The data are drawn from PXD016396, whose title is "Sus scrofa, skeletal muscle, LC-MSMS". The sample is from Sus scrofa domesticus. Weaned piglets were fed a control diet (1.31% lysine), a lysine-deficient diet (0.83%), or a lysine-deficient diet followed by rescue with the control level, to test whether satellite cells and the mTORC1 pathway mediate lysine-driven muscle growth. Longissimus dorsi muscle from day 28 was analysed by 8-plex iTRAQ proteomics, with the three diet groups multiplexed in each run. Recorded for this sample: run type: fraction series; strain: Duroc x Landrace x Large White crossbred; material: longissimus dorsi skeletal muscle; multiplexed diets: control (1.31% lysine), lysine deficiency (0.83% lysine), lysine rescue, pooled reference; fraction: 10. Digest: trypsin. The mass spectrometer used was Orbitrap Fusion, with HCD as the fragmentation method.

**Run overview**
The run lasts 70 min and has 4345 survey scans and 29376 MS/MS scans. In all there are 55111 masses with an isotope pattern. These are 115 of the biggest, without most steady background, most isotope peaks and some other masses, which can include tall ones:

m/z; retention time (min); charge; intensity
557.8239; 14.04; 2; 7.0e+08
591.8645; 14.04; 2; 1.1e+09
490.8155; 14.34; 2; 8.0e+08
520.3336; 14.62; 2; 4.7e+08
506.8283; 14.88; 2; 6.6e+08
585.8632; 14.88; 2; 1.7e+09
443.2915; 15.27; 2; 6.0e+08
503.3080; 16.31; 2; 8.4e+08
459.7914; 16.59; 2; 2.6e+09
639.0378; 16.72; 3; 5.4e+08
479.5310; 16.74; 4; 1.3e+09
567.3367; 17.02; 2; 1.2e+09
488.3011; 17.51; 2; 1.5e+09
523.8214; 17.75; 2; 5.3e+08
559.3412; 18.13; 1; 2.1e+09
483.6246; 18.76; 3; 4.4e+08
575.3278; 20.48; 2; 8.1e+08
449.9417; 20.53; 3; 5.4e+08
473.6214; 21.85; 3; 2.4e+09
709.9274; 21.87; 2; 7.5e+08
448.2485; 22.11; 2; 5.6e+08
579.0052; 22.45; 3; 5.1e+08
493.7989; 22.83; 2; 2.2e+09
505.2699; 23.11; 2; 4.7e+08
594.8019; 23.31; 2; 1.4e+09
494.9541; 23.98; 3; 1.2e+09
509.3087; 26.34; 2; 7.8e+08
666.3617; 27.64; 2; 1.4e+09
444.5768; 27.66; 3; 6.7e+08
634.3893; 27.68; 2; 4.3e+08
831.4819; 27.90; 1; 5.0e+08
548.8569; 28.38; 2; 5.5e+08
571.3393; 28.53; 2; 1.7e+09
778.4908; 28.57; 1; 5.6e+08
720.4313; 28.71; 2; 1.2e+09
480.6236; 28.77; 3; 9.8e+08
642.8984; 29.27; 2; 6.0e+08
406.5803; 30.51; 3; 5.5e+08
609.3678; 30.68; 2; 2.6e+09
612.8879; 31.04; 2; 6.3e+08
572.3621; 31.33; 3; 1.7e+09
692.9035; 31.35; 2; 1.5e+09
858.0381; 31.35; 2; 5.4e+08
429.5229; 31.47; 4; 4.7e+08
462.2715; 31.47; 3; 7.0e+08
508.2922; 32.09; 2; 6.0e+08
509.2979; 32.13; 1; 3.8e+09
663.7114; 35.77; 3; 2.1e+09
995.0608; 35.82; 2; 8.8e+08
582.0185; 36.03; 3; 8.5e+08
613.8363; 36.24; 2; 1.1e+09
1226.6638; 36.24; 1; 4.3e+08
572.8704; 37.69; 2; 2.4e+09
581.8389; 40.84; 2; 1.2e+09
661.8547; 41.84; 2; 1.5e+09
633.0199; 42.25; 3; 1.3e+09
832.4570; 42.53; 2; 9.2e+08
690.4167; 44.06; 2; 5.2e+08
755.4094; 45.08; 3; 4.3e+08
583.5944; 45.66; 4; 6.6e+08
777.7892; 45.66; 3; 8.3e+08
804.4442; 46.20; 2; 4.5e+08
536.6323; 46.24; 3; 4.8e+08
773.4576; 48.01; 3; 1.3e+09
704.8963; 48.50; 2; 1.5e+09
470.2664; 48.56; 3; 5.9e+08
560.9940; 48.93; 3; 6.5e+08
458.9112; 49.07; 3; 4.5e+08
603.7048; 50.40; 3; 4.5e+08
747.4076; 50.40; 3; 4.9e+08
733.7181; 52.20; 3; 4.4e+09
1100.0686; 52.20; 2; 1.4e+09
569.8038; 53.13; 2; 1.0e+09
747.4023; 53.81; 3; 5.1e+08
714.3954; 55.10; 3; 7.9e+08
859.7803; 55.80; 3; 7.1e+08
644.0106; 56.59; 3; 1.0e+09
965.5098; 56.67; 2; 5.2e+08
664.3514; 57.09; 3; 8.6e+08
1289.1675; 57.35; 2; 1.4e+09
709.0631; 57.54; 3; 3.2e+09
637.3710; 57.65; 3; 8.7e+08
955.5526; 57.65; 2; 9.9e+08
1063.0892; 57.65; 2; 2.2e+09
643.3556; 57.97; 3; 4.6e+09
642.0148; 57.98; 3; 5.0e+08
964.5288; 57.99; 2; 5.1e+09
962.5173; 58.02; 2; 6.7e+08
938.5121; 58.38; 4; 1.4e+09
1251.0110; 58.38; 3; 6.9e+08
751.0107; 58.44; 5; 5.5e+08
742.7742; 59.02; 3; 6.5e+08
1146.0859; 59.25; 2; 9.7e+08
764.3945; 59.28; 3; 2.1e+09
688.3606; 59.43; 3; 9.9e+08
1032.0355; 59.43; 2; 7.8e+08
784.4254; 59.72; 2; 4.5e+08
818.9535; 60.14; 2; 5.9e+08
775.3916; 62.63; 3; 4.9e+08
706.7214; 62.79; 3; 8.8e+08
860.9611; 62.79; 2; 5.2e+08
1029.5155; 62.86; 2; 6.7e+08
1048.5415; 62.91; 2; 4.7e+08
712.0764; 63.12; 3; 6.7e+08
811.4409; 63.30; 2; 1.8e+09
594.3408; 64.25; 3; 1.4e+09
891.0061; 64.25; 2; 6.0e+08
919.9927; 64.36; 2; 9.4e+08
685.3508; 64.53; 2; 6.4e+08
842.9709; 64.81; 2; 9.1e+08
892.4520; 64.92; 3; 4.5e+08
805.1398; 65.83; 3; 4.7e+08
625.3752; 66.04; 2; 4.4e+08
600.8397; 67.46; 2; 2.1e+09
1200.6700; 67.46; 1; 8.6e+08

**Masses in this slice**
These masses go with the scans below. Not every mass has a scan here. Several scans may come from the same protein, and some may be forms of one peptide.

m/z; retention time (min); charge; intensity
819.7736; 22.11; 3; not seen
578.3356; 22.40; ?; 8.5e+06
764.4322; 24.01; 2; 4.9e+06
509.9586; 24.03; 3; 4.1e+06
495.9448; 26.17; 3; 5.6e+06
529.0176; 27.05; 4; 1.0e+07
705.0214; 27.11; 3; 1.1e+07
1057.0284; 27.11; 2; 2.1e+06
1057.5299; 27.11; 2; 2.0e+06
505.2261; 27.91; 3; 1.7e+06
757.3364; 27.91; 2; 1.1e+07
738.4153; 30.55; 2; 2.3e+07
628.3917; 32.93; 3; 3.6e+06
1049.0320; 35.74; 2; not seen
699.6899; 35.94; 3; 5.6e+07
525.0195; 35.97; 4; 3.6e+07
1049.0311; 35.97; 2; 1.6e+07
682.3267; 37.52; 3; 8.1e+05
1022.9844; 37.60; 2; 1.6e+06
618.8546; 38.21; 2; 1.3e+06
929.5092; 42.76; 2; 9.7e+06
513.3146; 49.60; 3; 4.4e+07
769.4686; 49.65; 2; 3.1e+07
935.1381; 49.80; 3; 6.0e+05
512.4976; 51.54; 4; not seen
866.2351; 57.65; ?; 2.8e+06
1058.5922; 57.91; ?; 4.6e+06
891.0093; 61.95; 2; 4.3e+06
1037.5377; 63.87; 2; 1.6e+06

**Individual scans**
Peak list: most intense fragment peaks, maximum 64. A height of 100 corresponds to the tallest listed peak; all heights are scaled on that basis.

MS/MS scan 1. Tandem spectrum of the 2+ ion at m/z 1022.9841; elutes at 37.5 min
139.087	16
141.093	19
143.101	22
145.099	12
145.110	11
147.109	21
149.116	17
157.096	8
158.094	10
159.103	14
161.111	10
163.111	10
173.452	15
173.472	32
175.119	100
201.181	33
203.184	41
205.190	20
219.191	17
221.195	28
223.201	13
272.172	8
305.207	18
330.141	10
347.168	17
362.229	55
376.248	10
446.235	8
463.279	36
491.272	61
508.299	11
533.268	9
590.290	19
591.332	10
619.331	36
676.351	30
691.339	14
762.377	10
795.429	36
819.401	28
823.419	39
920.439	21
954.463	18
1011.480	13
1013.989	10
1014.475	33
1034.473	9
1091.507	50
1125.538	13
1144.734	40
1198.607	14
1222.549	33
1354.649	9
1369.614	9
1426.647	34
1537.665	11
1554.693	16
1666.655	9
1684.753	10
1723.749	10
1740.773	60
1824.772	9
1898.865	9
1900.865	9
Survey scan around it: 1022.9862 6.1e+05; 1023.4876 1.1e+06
Putative peptide: [iTRAQ8plex]-GEQGFMGNTGATGSVGDR, probability 99%
Protein: Collagen type IV alpha 2 chain (COL4A2, A0A8D0V5T4)
Assignments: 175.119: y1 | 491.272: b2 | 362.229: b1 | 1091.507: y12 | 823.419: b5 | 463.279: a2 | 795.429: a5 | 619.331: b3 | 1426.647: y15 | 1014.475: precursor-NH3++ | 1222.549: y13 | 676.351: b4 | 819.401: y9 | 920.439: y10 | 590.290: y6 | 954.463: b6 | 347.168: y3 | 1554.693: y16 | 691.339: y7 | 1011.480: b7 | 1125.538: b8 | 1537.665: y16-NH3 | 1013.989: precursor-H2O++ | 330.141: y3-NH3 | 762.377: y8 | 158.094: y1-NH3 | 591.332: a3 | 1034.473: y11 | 1369.614: y14 | 1354.649: b11 | 533.268: y5 | 446.235: y4 | 157.096: VG internal

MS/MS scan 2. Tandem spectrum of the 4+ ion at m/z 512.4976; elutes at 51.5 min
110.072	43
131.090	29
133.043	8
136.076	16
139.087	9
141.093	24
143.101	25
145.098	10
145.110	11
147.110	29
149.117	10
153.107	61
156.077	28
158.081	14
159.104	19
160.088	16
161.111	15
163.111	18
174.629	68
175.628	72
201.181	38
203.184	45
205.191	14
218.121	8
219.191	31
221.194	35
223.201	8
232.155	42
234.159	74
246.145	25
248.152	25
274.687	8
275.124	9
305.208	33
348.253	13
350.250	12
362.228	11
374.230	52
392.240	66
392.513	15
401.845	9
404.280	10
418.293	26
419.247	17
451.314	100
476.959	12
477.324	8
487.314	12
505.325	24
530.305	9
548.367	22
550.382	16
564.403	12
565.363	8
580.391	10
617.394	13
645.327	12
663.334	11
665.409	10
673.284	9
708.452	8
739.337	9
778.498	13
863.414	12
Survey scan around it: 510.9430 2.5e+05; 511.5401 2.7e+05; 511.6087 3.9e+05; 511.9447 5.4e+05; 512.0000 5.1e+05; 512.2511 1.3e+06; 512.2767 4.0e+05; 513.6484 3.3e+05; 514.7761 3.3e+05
Putative peptide: no reliable match

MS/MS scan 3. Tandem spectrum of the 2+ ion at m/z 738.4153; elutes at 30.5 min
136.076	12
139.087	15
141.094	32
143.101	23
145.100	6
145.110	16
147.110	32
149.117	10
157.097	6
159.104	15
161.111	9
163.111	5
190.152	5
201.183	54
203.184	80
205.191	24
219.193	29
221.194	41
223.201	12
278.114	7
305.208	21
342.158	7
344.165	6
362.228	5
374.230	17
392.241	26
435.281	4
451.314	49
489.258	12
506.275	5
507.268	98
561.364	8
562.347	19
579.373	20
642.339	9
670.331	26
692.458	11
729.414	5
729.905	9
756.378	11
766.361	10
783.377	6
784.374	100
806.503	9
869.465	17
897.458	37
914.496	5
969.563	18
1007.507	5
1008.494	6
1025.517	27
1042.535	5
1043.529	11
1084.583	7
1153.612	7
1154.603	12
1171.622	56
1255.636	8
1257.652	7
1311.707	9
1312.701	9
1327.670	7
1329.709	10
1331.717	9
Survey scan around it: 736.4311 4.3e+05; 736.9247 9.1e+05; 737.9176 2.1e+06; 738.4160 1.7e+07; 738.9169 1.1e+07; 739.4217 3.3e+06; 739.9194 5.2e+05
Putative peptide: unidentified

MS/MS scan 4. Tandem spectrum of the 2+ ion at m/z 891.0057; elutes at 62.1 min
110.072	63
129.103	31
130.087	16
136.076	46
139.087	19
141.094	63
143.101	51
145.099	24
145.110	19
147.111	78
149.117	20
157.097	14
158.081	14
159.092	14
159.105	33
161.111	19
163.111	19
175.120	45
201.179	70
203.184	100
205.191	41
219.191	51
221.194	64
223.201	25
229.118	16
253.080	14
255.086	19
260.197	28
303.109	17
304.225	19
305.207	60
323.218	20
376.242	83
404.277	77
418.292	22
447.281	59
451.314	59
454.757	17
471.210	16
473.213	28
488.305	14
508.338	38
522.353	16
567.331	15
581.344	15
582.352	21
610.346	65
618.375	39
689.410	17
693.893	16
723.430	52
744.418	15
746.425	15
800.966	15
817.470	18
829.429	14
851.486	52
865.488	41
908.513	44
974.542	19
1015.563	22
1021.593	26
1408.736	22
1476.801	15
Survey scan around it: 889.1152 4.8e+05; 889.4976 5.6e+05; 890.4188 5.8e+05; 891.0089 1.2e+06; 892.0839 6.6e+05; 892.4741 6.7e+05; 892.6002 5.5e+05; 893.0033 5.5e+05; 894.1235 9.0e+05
Putative peptide: [iTRAQ8plex]-VVDALGN[Deamidated]AIDGK[iTRAQ8plex], probability 55%
Protein: ATP synthase F(1) complex subunit alpha, mitochondrial (ATP5F1A, P80021), if the peptide is right
Assignments: 404.277: b1 | 451.314: y1 | 618.375: b3 | 508.338: y2 | 974.542: b7 | 689.410: b4

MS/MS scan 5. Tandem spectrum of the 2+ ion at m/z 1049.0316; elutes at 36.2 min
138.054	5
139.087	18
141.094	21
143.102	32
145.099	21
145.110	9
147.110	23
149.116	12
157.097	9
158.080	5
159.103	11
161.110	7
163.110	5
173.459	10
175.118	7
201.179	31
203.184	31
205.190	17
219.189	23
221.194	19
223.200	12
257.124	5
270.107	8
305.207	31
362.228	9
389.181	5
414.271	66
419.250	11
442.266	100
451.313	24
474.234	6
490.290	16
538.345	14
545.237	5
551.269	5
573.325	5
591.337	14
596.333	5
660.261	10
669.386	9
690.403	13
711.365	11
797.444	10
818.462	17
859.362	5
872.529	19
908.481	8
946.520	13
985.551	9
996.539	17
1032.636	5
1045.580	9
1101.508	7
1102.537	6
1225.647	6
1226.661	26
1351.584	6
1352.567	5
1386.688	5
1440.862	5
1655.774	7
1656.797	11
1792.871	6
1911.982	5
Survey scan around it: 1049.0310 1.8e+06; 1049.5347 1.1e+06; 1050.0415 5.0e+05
Putative peptide: [iTRAQ8plex]-HPGDFGADAQGAMSK[iTRAQ8plex], probability 99%
Protein: Myoglobin (MB, P02189)
Assignments: 442.266: b1 | 414.271: a1 | 451.313: y1 | 996.539: y7 | 538.345: y2 | 711.365: b4 | 797.444: y5 | 669.386: y3 | 908.481: y6-NH3 | 270.107: PGD internal | 1655.774: y14 | 1101.508: b8 | 257.124: AQG internal | 551.269: b8++ | 596.333: b3 | 1386.688: y11

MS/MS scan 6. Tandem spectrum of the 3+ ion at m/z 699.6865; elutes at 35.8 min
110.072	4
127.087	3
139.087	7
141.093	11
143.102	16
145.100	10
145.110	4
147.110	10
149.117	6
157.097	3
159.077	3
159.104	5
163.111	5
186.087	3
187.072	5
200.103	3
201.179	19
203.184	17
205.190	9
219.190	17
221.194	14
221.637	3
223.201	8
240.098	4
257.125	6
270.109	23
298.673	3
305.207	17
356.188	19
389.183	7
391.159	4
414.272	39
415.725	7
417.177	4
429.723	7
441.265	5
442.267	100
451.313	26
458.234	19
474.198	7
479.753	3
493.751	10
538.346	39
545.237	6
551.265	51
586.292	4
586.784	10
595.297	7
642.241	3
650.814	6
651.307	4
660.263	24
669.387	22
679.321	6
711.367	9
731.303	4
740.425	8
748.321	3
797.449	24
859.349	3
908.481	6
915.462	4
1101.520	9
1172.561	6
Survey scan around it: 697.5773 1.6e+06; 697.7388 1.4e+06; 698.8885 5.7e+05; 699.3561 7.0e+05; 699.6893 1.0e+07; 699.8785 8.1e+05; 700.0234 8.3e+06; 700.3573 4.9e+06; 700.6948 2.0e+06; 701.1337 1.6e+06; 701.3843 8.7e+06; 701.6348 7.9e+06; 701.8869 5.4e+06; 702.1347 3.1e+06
The same neutral mass as scan 5, in a different charge state and at about the same time. Recurring here: scan 5's b1, b4, b8, b8++, y1, y2, y3 and y5.
Putative peptide: [iTRAQ8plex]-HPGDFGADAQGAMSK[iTRAQ8plex], probability 99%
Protein: Myoglobin (MB, P02189)
Assignments: 442.267: b1 | 551.265: b8++ | 414.272: a1 | 538.346: y2 | 451.313: y1 | 797.449: y5 | 270.109: PGD internal | 669.387: y3 | 458.234: b6++ | 356.188: b4++ | 586.784: b9++ | 493.751: b7++ | 711.367: b4 | 1101.520: b8 | 740.425: y4 | 429.723: b5++ | 474.198: PGDFG internal | 257.125: AQG internal | 650.814: b10++ | 679.321: b11++ | 908.481: y6-NH3 | 1172.561: b9 | 187.072: AD internal | 391.159: DFGA internal | 417.177: PGDF internal | 110.072: imm(H) | 915.462: b6 | 200.103: AQ internal | 186.087: QG internal | 298.673: b3++ | 159.077: AD-CO internal | 221.637: b1++

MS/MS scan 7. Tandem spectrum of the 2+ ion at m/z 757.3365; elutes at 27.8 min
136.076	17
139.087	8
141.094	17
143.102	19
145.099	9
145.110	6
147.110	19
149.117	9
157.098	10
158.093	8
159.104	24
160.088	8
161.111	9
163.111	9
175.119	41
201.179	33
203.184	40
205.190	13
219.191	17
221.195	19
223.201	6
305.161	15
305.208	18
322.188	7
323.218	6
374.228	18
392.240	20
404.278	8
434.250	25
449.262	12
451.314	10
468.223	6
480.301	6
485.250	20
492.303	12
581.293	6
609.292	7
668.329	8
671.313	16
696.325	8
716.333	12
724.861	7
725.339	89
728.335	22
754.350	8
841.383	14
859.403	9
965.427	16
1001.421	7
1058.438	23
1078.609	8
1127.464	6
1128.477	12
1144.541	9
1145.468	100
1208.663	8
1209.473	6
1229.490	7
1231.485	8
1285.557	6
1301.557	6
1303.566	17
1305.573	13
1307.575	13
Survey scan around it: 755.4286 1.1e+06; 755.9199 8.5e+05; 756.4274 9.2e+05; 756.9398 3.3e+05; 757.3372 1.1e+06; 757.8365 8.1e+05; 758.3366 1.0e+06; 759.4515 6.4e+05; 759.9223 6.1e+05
Putative peptide: [iTRAQ8plex]-SGC[Carbamidomethyl]SM[Oxidation]GEYFR, probability 99%
Protein: ATP synthase F(1) complex subunit alpha, mitochondrial (ATP5F1A, P80021)
Assignments: 725.339: precursor-CH4SO++ | 175.119: y1 | 1058.438: y9-CH4SO | 485.250: y3 | 392.240: b1 | 136.076: imm(Y) | 965.427: b7-CH4SO | 671.313: y5 | 305.161: y2-NH3 | 841.383: y7-CH4SO | 449.262: b2 | 158.093: y1-NH3 | 754.350: y6-CH4SO | 668.329: a4 | 696.325: b4 | 609.292: b3 | 322.188: y2 | 581.293: a3 | 468.223: y3-NH3

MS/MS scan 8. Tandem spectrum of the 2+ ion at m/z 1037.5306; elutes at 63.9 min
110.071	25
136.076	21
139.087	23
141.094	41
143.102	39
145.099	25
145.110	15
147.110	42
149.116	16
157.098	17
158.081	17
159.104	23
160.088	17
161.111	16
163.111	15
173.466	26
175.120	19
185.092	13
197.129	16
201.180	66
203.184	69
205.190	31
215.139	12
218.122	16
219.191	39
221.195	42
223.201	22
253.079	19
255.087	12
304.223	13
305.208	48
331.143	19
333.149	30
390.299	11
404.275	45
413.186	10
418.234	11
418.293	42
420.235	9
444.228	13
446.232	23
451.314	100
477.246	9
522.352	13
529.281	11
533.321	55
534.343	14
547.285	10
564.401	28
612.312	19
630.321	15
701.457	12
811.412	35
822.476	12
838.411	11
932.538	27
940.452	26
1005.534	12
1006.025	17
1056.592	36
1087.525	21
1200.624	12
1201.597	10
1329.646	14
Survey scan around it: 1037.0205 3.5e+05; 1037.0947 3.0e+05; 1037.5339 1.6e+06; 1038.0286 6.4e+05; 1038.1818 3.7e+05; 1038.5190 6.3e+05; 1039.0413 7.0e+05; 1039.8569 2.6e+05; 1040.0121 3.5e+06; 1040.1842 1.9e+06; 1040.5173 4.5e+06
Putative peptide: [iTRAQ8plex]-IDYDEFLEFM[Oxidation]K[iTRAQ8plex], probability 99%
Protein: Troponin C, slow skeletal and cardiac muscles (TNNC1, P63317)
Assignments: 451.314: y1 | 533.321: b2 | 418.293: b1 | 811.412: b4 | 940.452: b5 | 136.076: imm(Y) | 1087.525: b6 | 1329.646: b8 | 1005.534: precursor-CH4SO++ | 1200.624: b7 | 390.299: a1

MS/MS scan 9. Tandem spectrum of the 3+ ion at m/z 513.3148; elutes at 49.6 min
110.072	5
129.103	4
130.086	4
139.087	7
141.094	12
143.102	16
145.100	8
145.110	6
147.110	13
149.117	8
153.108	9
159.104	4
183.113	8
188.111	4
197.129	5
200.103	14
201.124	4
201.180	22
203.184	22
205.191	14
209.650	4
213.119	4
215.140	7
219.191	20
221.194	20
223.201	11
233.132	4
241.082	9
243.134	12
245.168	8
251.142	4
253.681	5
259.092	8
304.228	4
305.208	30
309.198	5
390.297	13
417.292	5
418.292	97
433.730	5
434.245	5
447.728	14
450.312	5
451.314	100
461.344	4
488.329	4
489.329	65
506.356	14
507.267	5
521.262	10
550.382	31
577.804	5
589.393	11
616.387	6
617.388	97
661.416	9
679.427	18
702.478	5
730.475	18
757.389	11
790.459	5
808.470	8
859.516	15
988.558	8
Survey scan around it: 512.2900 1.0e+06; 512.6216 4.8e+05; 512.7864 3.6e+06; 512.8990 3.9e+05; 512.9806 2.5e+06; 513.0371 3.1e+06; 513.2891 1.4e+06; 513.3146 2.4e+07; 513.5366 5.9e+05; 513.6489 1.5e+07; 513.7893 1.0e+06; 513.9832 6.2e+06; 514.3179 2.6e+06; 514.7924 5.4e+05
Putative peptide: [iTRAQ8plex]-IAQLEEVK[iTRAQ8plex], probability 99%
Protein: ATP synthase subunit b (A0A4X1TA12)
Assignments: 451.314: y1 | 418.292: b1 | 617.388: b3 | 489.329: b2 | 550.382: y2 | 730.475: b4 | 679.427: y3 | 859.516: b5 | 200.103: AQ internal | 390.297: a1 | 243.134: LE internal | 589.393: a3 | 241.082: EE-H2O internal | 661.416: y3-H2O | 808.470: y4 | 259.092: EE internal | 988.558: b6 | 215.140: LE-CO internal | 702.478: a4 | 790.459: y4-H2O | 461.344: a2

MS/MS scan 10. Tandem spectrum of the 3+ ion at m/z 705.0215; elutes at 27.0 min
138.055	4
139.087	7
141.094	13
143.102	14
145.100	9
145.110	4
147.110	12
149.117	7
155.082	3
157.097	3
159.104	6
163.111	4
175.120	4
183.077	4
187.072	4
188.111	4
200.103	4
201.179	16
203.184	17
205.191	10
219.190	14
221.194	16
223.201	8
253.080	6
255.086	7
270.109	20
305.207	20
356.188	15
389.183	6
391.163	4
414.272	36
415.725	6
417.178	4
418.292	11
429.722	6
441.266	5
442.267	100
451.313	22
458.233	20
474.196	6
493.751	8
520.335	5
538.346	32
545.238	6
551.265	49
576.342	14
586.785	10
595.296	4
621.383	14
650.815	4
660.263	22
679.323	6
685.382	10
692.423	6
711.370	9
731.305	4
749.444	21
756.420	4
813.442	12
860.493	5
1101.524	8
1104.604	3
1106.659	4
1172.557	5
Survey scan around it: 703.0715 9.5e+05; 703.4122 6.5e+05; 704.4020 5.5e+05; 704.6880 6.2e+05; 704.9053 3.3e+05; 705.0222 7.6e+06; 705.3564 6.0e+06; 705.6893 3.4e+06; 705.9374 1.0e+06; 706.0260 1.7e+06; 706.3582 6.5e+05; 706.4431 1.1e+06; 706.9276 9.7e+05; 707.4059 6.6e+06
Relative to scan 5, the neutral mass is about 15.99 Da heavier. Shared peaks include that scan's b1, b4, b8, b8++, y1 and y2. Shifted by that mass: that scan's y3 to 685.382, y5 to 813.442.
Putative peptide: [iTRAQ8plex]-HPGDFGADAQGAM[Oxidation]SK[iTRAQ8plex], probability 99%
Protein: Myoglobin (MB, P02189)
Assignments: 442.267: b1 | 551.265: b8++ | 414.272: a1 | 538.346: y2 | 451.313: y1 | 749.444: y5-CH4SO | 458.233: b6++ | 270.109: PGD internal | 356.188: b4++ | 621.383: y3-CH4SO | 813.442: y5 | 586.785: b9++ | 685.382: y3 | 711.370: b4 | 1101.524: b8 | 493.751: b7++ | 692.423: y4-CH4SO | 679.323: b11++ | 474.196: PGDFG internal | 429.722: b5++ | 1172.557: b9 | 520.335: y2-H2O | 391.163: DFGA internal | 417.178: PGDF internal | 200.103: AQ internal | 756.420: y4 | 187.072: AD internal | 650.815: b10++ | 155.082: PG internal

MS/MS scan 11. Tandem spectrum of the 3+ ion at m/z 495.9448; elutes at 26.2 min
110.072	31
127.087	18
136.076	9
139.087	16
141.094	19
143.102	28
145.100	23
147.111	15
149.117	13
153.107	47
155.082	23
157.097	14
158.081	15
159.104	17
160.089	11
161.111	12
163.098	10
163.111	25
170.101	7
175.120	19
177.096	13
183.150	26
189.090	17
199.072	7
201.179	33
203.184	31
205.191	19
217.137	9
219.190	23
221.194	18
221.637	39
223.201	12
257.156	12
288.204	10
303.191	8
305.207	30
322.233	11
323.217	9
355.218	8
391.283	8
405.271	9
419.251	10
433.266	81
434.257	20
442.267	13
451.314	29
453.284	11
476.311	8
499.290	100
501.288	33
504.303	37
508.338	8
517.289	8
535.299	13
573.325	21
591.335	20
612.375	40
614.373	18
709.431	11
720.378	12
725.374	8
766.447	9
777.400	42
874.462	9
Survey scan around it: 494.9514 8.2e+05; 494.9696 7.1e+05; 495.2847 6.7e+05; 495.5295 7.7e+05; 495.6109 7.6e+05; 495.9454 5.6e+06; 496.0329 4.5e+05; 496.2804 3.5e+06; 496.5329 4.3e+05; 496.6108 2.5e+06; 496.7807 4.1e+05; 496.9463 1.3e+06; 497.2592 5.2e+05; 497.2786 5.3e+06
Putative peptide: [iTRAQ8plex]-HAVTGEAVELR, probability 95%
Protein: Prostamide/prostaglandin F synthase (PRXL2B, A9CQL8)
Assignments: 499.290: y4-NH3 | 612.375: b3 | 221.637: b1++ | 110.072: imm(H) | 175.120: y1 | 442.267: b1 | 535.299: b8++ | 257.156: b2++ | 288.204: y2 | 874.462: y8

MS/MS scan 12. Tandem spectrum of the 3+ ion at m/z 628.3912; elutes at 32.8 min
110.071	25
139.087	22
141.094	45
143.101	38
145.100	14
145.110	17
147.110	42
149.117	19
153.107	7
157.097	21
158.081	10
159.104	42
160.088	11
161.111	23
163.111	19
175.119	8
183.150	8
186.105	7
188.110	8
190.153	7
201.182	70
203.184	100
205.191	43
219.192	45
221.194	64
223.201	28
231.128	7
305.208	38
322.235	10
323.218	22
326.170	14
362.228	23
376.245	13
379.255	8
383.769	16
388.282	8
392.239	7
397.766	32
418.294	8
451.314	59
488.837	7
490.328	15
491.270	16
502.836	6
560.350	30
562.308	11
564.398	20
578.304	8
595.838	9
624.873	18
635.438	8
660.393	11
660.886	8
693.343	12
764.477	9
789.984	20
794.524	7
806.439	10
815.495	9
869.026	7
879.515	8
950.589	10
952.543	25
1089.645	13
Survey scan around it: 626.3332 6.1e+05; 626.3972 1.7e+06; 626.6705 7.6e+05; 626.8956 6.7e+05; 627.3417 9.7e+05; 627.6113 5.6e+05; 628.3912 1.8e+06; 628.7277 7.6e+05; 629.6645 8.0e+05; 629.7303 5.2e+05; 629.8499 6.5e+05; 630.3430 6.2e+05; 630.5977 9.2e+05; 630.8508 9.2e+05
Putative peptide: [iTRAQ8plex]-GK[iTRAQ8plex]PLDEALK[iTRAQ8plex], probability 99%
Protein: Annexin A1 (ANXA1, P19619)
Assignments: 451.314: y1 | 397.766: b2++ | 560.350: b5++ | 362.228: b1 | 564.398: y2 | 624.873: b6++ | 1089.645: y7 | 660.393: b7++ | 764.477: y4 | 635.438: y3 | 879.515: y5 | 794.524: b2 | 502.836: b4++

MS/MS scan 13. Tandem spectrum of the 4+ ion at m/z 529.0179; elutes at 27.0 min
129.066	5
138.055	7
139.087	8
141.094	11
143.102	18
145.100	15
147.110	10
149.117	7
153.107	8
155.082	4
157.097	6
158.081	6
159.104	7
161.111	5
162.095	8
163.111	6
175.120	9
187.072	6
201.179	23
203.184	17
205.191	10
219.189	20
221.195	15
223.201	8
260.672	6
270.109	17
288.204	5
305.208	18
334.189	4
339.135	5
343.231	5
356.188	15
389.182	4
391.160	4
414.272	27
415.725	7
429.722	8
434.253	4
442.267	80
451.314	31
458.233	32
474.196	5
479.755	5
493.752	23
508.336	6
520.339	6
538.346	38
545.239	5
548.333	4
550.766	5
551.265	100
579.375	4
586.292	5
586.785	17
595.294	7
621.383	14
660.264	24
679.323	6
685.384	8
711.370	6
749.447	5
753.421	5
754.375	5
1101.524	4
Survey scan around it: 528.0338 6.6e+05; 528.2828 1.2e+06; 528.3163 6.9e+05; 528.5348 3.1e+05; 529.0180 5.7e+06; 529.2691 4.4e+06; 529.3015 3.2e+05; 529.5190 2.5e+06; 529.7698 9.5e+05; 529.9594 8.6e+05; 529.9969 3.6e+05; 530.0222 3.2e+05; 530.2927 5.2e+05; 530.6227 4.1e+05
Same neutral mass as scan 10, at another charge and at about the same time. Recurring here: that scan's b7++, b8, b8++, b9++, b11++, y1, y2 and y3.
Putative peptide: [iTRAQ8plex]-HPGDFGADAQGAM[Oxidation]SK[iTRAQ8plex], probability 99%
Protein: Myoglobin (MB, P02189)
Assignments: 551.265: b8++ | 442.267: b1 | 538.346: y2 | 458.233: b6++ | 451.314: y1 | 414.272: a1 | 493.752: b7++ | 586.785: b9++ | 270.109: PGD internal | 356.188: b4++ | 621.383: y3-CH4SO | 685.384: y3 | 429.722: b5++ | 260.672: y2-H2O++ | 679.323: b11++ | 520.339: y2-H2O | 187.072: AD internal | 711.370: b4 | 749.447: y5-CH4SO | 474.196: PGDFG internal | 129.066: GA internal | 391.160: DFGA internal | 1101.524: b8 | 334.189: y3-H2O++ | 155.082: PG internal

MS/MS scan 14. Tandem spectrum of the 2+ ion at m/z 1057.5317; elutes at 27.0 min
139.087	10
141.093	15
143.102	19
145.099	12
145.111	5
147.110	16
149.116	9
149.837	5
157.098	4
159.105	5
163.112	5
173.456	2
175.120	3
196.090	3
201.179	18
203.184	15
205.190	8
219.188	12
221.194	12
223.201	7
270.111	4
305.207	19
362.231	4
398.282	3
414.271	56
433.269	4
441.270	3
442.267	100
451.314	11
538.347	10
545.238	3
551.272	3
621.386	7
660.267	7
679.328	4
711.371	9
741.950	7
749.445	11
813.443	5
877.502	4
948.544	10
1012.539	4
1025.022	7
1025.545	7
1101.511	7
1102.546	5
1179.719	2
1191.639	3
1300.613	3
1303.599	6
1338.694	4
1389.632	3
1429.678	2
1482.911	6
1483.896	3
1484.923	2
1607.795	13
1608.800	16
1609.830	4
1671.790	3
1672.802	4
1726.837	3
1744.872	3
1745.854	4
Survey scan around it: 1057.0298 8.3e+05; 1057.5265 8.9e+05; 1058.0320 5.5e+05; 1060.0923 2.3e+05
Putative peptide: [iTRAQ8plex]-HPGDFGADAQGAM[Oxidation]SK[iTRAQ8plex] via the M+1 peak, probability 99%
Protein: Myoglobin (MB, P02189)
Assignments: 442.267: b1 | 414.271: a1 | 1608.800: y14-CH4SO iso1 | 1607.795: y14-CH4SO | 451.314: y1 | 749.445: y5-CH4SO | 948.544: y7-CH4SO | 538.347: y2 | 711.371: b4 | 1101.511: b8 | 621.386: y3-CH4SO | 813.443: y5 | 1672.802: y14 iso1 | 1338.694: y11-CH4SO | 679.328: b11++ | 877.502: y6-CH4SO | 1012.539: y7 | 1300.613: b10 | 1671.790: y14 | 551.272: b8++

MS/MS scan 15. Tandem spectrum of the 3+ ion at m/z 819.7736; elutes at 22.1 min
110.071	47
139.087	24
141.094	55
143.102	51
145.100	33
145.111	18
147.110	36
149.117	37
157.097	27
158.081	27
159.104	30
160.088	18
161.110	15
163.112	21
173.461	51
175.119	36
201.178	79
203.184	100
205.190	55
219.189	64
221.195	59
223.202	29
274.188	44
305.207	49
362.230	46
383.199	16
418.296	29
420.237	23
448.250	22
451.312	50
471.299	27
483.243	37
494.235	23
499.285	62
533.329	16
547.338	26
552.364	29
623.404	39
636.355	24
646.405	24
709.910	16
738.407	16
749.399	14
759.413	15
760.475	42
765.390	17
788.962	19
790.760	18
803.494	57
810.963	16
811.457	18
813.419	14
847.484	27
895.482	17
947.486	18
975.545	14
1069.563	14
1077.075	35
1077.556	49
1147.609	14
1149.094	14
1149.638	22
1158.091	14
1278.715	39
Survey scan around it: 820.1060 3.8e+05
Putative peptide: [iTRAQ8plex]-GHHEAELTPLAQSHATK[iTRAQ8plex] + a sodium ion in place of a proton (+21.982 Da) (site open), probability 90%
Protein: Myoglobin (MB, P02189)
Assignments: 499.285: b2 | 451.312: y1 | 110.071: imm(H) | 362.230: b1 | 760.475: y4 | 623.404: y3 | 552.364: y2 | 471.299: a2 | 847.484: y5 | 636.355: b3 | 494.235: b6++ | 811.457: y12++ | 765.390: b4 | 383.199: b4++ | 975.545: y6

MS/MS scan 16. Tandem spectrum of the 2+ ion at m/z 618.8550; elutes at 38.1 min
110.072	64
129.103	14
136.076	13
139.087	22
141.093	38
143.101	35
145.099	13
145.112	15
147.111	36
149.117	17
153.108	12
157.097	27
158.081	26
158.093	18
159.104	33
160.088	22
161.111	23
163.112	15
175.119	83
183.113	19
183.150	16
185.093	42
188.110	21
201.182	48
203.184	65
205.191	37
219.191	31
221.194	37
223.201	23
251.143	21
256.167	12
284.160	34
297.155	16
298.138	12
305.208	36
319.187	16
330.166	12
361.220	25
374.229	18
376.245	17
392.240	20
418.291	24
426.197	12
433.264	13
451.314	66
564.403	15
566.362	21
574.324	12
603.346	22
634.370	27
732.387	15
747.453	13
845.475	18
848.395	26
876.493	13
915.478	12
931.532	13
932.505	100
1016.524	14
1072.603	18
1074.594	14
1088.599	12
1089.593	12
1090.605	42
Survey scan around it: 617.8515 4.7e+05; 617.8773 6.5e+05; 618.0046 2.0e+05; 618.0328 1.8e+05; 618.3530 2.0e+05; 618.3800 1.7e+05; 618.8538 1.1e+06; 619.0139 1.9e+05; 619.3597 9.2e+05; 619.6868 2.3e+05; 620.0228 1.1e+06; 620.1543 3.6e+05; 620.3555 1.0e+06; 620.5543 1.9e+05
Putative peptide: [iTRAQ8plex]-SIELESVR, probability 99%
Protein: Neurofilament medium polypeptide (NEFM, P08552)
Assignments: 175.119: y1 | 634.370: b3 | 361.220: y3 | 603.346: y5 | 392.240: b1 | 158.093: y1-NH3 | 845.475: y7 | 732.387: y6 | 747.453: b4 | 876.493: b5

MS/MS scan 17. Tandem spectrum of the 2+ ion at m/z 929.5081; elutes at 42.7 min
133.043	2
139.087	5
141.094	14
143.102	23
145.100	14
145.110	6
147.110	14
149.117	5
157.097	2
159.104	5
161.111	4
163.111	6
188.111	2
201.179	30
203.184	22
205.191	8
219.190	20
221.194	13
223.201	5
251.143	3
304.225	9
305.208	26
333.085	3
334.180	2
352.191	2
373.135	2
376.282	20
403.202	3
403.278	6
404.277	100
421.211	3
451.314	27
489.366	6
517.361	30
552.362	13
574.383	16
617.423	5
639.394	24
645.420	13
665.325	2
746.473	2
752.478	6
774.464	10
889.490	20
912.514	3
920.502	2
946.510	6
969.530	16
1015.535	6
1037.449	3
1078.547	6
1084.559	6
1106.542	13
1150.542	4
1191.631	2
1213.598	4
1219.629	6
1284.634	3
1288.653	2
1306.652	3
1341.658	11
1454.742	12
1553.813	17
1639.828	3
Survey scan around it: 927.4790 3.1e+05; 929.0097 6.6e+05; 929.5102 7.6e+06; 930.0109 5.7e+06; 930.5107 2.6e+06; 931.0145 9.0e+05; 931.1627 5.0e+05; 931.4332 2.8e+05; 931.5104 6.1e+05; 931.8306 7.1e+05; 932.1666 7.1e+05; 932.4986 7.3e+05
Putative peptide: [iTRAQ8plex]-VLGAEDGC[Carbamidomethyl]ISTK[iTRAQ8plex], probability 99%
Protein: Troponin C, slow skeletal and cardiac muscles (TNNC1, P63317)
Assignments: 404.277: b1 | 517.361: b2 | 451.314: y1 | 639.394: y3 | 376.282: a1 | 889.490: b6 | 574.383: b3 | 969.530: y6 | 552.362: y2 | 1106.542: b8 | 645.420: b4 | 1454.742: y11 | 1341.658: y10 | 774.464: b5 | 489.366: a2 | 752.478: y4 | 1084.559: y7 | 1078.547: a8 | 1219.629: b9 | 946.510: b7 | 617.423: a4 | 1213.598: y8 | 1284.634: y9 | 1306.652: b10 | 333.085: DGC[Carbamidomethyl] internal | 912.514: y5 | 1288.653: b10-H2O | 133.043: imm(C(cam)) | 746.473: a5 | 920.502: precursor-H2O++ | 1191.631: a9 | 373.135: GAED internal

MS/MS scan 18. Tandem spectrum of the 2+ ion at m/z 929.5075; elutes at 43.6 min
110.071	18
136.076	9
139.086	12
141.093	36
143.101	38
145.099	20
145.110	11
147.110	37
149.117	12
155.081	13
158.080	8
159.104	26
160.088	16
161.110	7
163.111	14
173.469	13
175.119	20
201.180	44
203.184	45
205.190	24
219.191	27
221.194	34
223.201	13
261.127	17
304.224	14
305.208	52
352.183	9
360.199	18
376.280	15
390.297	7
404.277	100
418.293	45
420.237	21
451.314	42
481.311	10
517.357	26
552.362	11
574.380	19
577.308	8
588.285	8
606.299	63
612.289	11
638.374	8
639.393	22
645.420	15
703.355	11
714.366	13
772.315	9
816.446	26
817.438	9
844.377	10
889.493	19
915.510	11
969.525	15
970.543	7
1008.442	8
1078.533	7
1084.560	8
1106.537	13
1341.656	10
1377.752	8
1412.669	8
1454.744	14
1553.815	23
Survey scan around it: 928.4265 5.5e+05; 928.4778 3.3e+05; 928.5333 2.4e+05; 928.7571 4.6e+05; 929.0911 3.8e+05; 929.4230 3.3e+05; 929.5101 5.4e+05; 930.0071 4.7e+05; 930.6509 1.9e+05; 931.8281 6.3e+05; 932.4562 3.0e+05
Same precursor as scan 17. Recurring here: that scan's b8, y1, y2, y3, y6, y7, y10 and y11.
Putative peptide: [iTRAQ8plex]-VLGAEDGC[Carbamidomethyl]ISTK[iTRAQ8plex], probability 99%
Protein: Troponin C, slow skeletal and cardiac muscles (TNNC1, P63317)
Assignments: 404.277: b1 | 305.208: whole tag | 451.314: y1 | 517.357: b2 | 639.393: y3 | 889.493: b6 | 574.380: b3 | 376.280: a1 | 645.420: b4 | 969.525: y6 | 1454.744: y11 | 1106.537: b8 | 552.362: y2 | 1341.656: y10 | 1084.560: y7

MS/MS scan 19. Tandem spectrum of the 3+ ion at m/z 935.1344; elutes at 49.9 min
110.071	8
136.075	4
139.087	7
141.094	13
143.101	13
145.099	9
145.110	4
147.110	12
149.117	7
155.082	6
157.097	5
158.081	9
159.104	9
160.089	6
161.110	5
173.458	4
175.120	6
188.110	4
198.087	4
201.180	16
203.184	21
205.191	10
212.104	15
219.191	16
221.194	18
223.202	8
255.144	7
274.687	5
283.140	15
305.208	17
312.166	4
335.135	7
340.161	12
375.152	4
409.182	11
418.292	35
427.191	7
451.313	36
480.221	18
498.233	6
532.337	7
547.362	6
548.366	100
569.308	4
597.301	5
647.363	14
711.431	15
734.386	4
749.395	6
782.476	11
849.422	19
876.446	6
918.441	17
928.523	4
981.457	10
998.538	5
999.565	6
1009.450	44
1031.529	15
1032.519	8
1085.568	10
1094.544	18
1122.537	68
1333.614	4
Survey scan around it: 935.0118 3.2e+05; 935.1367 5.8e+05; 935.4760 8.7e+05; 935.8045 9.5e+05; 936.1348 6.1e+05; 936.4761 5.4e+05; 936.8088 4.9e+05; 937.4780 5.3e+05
Putative peptide: [iTRAQ8plex]-LNDSDC[Carbamidomethyl]IPGGAGSAVSSEAYPK[iTRAQ8plex], probability 99%
Protein: Synaptosomal-associated protein 29 (A0A4X1UYS3)
Assignments: 548.366: y2 | 1122.537: b7 | 1009.450: b6 | 451.313: y1 | 418.292: b1 | 849.422: b5 | 1094.544: a7 | 305.208: whole tag | 283.140: PGGA internal | 711.431: y3 | 647.363: b3 | 340.161: PGGAG internal | 782.476: y4 | 981.457: a6 | 1085.568: y7 | 427.191: PGGAGS internal | 532.337: b2 | 155.082: PG internal | 998.538: y6 | 274.687: y2++ | 136.075: imm(Y) | 734.386: b4 | 1333.614: b10

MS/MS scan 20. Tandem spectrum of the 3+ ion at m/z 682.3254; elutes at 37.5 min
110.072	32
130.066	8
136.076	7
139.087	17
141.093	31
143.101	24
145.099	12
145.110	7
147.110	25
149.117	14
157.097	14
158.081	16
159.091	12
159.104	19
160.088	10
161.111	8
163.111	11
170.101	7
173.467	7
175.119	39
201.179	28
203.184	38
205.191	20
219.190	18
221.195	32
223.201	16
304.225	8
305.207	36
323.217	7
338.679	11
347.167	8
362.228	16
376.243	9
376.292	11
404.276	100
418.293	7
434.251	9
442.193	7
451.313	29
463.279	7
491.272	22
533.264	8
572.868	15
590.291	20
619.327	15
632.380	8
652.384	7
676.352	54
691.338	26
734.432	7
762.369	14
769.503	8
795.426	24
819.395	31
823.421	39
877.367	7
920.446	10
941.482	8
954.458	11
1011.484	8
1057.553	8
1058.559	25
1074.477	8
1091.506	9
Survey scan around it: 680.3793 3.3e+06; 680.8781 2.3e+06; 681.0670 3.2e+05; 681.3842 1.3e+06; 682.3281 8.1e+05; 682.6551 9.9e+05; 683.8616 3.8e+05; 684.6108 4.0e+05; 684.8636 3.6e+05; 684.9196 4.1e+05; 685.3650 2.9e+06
The same neutral mass as scan 1, at another charge and at about the same time. Shared peaks include scan 1's y3, y5, y6, y7, y8, y9, y10 and y12.
Putative peptide: [iTRAQ8plex]-GEQGFMGNTGATGSVGDR, probability 99%
Protein: Collagen type IV alpha 2 chain (COL4A2, A0A8D0V5T4)
Assignments: 676.352: b4 | 175.119: y1 | 823.421: b5 | 819.395: y9 | 691.338: y7 | 795.426: a5 | 491.272: b2 | 590.291: y6 | 362.228: b1 | 619.327: b3 | 762.369: y8 | 954.458: b6 | 920.446: y10 | 1091.506: y12 | 347.167: y3 | 1011.484: b7 | 1074.477: y12-NH3 | 533.264: y5 | 463.279: a2

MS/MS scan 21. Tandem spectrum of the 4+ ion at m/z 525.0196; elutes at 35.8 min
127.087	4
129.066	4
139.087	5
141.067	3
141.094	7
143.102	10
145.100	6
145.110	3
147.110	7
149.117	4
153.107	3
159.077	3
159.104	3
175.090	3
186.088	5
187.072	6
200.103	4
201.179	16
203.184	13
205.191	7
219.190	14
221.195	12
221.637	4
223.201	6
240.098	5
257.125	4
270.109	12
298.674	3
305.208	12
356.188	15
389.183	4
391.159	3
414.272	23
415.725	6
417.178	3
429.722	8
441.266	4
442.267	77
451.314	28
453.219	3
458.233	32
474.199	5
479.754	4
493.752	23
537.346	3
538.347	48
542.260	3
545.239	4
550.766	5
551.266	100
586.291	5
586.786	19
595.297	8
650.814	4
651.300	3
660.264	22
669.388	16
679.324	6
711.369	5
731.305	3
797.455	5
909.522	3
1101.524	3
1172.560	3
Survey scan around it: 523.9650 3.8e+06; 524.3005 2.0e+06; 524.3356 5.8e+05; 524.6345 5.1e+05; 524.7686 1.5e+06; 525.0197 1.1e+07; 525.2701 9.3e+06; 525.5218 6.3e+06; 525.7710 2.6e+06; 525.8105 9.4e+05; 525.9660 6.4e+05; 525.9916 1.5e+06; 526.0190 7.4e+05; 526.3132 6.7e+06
Same neutral mass as scan 5, in a different charge state and at about the same time. The peaks in common include that scan's b1, b4, b8, b8++, y1, y2, y3 and y5.
Putative peptide: [iTRAQ8plex]-HPGDFGADAQGAMSK[iTRAQ8plex], probability 99%
Protein: Myoglobin (MB, P02189)
Assignments: 551.266: b8++ | 442.267: b1 | 538.347: y2 | 458.233: b6++ | 451.314: y1 | 414.272: a1 | 493.752: b7++ | 586.786: b9++ | 669.388: y3 | 356.188: b4++ | 270.109: PGD internal | 429.722: b5++ | 187.072: AD internal | 679.324: b11++ | 711.369: b4 | 474.199: PGDFG internal | 797.455: y5 | 186.088: QG internal | 650.814: b10++ | 221.637: b1++ | 257.125: AQG internal | 129.066: GA internal | 200.103: AQ internal | 391.159: DFGA internal | 417.178: PGDF internal | 1101.524: b8 | 159.077: AD-CO internal | 1172.560: b9 | 542.260: b8-H2O++ | 298.674: b3++

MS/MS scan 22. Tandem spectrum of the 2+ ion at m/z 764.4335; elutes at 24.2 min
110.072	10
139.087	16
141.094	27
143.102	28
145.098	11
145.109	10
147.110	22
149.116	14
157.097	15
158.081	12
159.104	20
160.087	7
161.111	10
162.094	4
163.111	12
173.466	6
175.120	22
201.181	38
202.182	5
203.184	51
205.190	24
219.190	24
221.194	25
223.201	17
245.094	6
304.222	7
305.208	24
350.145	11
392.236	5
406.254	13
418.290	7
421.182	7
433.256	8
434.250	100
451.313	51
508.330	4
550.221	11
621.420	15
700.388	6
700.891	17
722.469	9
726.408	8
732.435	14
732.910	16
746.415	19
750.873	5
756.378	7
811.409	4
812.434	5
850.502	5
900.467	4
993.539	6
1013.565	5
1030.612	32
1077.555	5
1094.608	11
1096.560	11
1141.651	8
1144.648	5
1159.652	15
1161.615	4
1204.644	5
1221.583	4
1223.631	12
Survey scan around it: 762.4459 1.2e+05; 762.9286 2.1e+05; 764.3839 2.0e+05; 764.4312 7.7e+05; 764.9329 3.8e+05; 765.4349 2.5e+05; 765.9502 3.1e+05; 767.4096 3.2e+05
Putative peptide: [iTRAQ8plex]-EPM[Oxidation]QTGIK[iTRAQ8plex], probability 95%
Protein: ATP synthase F(1) complex subunit alpha, mitochondrial (ATP5F1A, P80021)
Assignments: 434.250: b1 | 451.313: y1 | 1030.612: y7-CH4SO | 305.208: whole tag | 621.420: y3 | 732.435: precursor-CH4SO++ | 406.254: a1 | 1094.608: y7 | 722.469: y4 | 1077.555: b7 | 900.467: b6-CH4SO

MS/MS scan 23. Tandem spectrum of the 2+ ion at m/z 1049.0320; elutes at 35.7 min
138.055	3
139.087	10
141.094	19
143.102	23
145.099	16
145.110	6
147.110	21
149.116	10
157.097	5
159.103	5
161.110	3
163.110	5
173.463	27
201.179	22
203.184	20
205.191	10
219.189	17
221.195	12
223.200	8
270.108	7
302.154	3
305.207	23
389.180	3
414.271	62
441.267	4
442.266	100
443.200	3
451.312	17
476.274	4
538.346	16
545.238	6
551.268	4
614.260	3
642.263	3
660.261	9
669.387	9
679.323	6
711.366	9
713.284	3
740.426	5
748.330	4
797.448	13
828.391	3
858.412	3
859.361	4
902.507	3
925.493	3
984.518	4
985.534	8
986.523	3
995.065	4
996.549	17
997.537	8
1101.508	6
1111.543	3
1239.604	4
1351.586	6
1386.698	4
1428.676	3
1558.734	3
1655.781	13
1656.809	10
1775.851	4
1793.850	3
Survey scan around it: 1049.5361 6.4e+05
The same neutral mass as scan 21, at another charge and at about the same time. Recurring here: that scan's b4, b8, b8++, b11++, y1, y2, y3 and y5.
Putative peptide: [iTRAQ8plex]-HPGDFGADAQGAMSK[iTRAQ8plex], probability 99%
Protein: Myoglobin (MB, P02189)
Assignments: 442.266: b1 | 414.271: a1 | 996.549: y7 | 451.312: y1 | 538.346: y2 | 1655.781: y14 | 797.448: y5 | 711.366: b4 | 669.387: y3 | 270.108: PGD internal | 679.323: b11++ | 1101.508: b8 | 740.426: y4 | 551.268: b8++ | 1239.604: y10 | 1386.698: y11 | 1111.543: y8 | 828.391: y14++ | 925.493: y6 | 1428.676: b12 | 1558.734: y13

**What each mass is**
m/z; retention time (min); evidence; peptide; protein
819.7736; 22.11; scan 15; [iTRAQ8plex]-GHHEAELTPLAQSHATK[iTRAQ8plex], carrying a sodium ion in place of a proton (+21.982 Da) at an undetermined site; MB
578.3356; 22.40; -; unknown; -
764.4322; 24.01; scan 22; [iTRAQ8plex]-EPM[Oxidation]QTGIK[iTRAQ8plex]; ATP5F1A
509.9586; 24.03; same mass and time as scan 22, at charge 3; [iTRAQ8plex]-EPM[Oxidation]QTGIK[iTRAQ8plex]; ATP5F1A
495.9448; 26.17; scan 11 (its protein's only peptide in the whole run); [iTRAQ8plex]-HAVTGEAVELR; PRXL2B (rests on one peptide)
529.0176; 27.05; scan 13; [iTRAQ8plex]-HPGDFGADAQGAM[Oxidation]SK[iTRAQ8plex]; MB
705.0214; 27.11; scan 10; [iTRAQ8plex]-HPGDFGADAQGAM[Oxidation]SK[iTRAQ8plex]; MB
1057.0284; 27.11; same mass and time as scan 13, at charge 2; [iTRAQ8plex]-HPGDFGADAQGAM[Oxidation]SK[iTRAQ8plex]; MB
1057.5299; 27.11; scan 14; [iTRAQ8plex]-HPGDFGADAQGAM[Oxidation]SK[iTRAQ8plex] via the M+1 peak; MB
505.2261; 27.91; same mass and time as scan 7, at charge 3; [iTRAQ8plex]-SGC[Carbamidomethyl]SM[Oxidation]GEYFR; ATP5F1A
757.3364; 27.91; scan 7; [iTRAQ8plex]-SGC[Carbamidomethyl]SM[Oxidation]GEYFR; ATP5F1A
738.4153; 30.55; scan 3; unknown; -
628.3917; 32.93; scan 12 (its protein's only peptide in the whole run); [iTRAQ8plex]-GK[iTRAQ8plex]PLDEALK[iTRAQ8plex]; ANXA1 (rests on one peptide)
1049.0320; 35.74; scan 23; [iTRAQ8plex]-HPGDFGADAQGAMSK[iTRAQ8plex]; MB
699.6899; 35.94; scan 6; [iTRAQ8plex]-HPGDFGADAQGAMSK[iTRAQ8plex]; MB
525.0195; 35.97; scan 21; [iTRAQ8plex]-HPGDFGADAQGAMSK[iTRAQ8plex]; MB
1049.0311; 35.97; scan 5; [iTRAQ8plex]-HPGDFGADAQGAMSK[iTRAQ8plex]; MB
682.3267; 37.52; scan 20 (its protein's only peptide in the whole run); [iTRAQ8plex]-GEQGFMGNTGATGSVGDR; COL4A2 (rests on one peptide)
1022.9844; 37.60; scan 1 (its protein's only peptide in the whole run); [iTRAQ8plex]-GEQGFMGNTGATGSVGDR; COL4A2 (rests on one peptide)
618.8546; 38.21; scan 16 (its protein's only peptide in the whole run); [iTRAQ8plex]-SIELESVR; NEFM (rests on one peptide)
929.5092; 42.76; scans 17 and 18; [iTRAQ8plex]-VLGAEDGC[Carbamidomethyl]ISTK[iTRAQ8plex]; TNNC1
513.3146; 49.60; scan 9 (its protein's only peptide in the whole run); [iTRAQ8plex]-IAQLEEVK[iTRAQ8plex]; ATP synthase subunit b (A0A4X1TA12) (rests on one peptide)
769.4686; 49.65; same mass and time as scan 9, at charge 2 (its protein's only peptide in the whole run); [iTRAQ8plex]-IAQLEEVK[iTRAQ8plex]; ATP synthase subunit b (A0A4X1TA12) (rests on one peptide)
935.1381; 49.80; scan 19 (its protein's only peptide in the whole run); [iTRAQ8plex]-LNDSDC[Carbamidomethyl]IPGGAGSAVSSEAYPK[iTRAQ8plex]; Synaptosomal-associated protein 29 (A0A4X1UYS3) (rests on one peptide)
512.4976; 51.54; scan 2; unknown; -
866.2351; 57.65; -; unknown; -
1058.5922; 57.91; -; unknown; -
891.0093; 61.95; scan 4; [iTRAQ8plex]-VVDALGN[Deamidated]AIDGK[iTRAQ8plex] (uncertain); ATP5F1A, if the peptide is right
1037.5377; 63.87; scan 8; [iTRAQ8plex]-IDYDEFLEFM[Oxidation]K[iTRAQ8plex]; TNNC1

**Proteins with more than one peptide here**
- Scans 5, 6, 10, 13, 14, 15, 21 and 23: 2 peptides of Myoglobin (MB, P02189). These scans cover residues 81-97 and 120-134 of its 154 residues.
- Scans 7 and 22: 2 peptides of ATP synthase F(1) complex subunit alpha, mitochondrial (ATP5F1A, P80021). These scans cover residues 187-194 and 292-301 of its 553 residues. Scan 4 may belong here too.
- Scans 8, 17 and 18: 2 peptides of Troponin C, slow skeletal and cardiac muscles (TNNC1, P63317). These scans cover residues 28-39 and 148-158 of its 161 residues.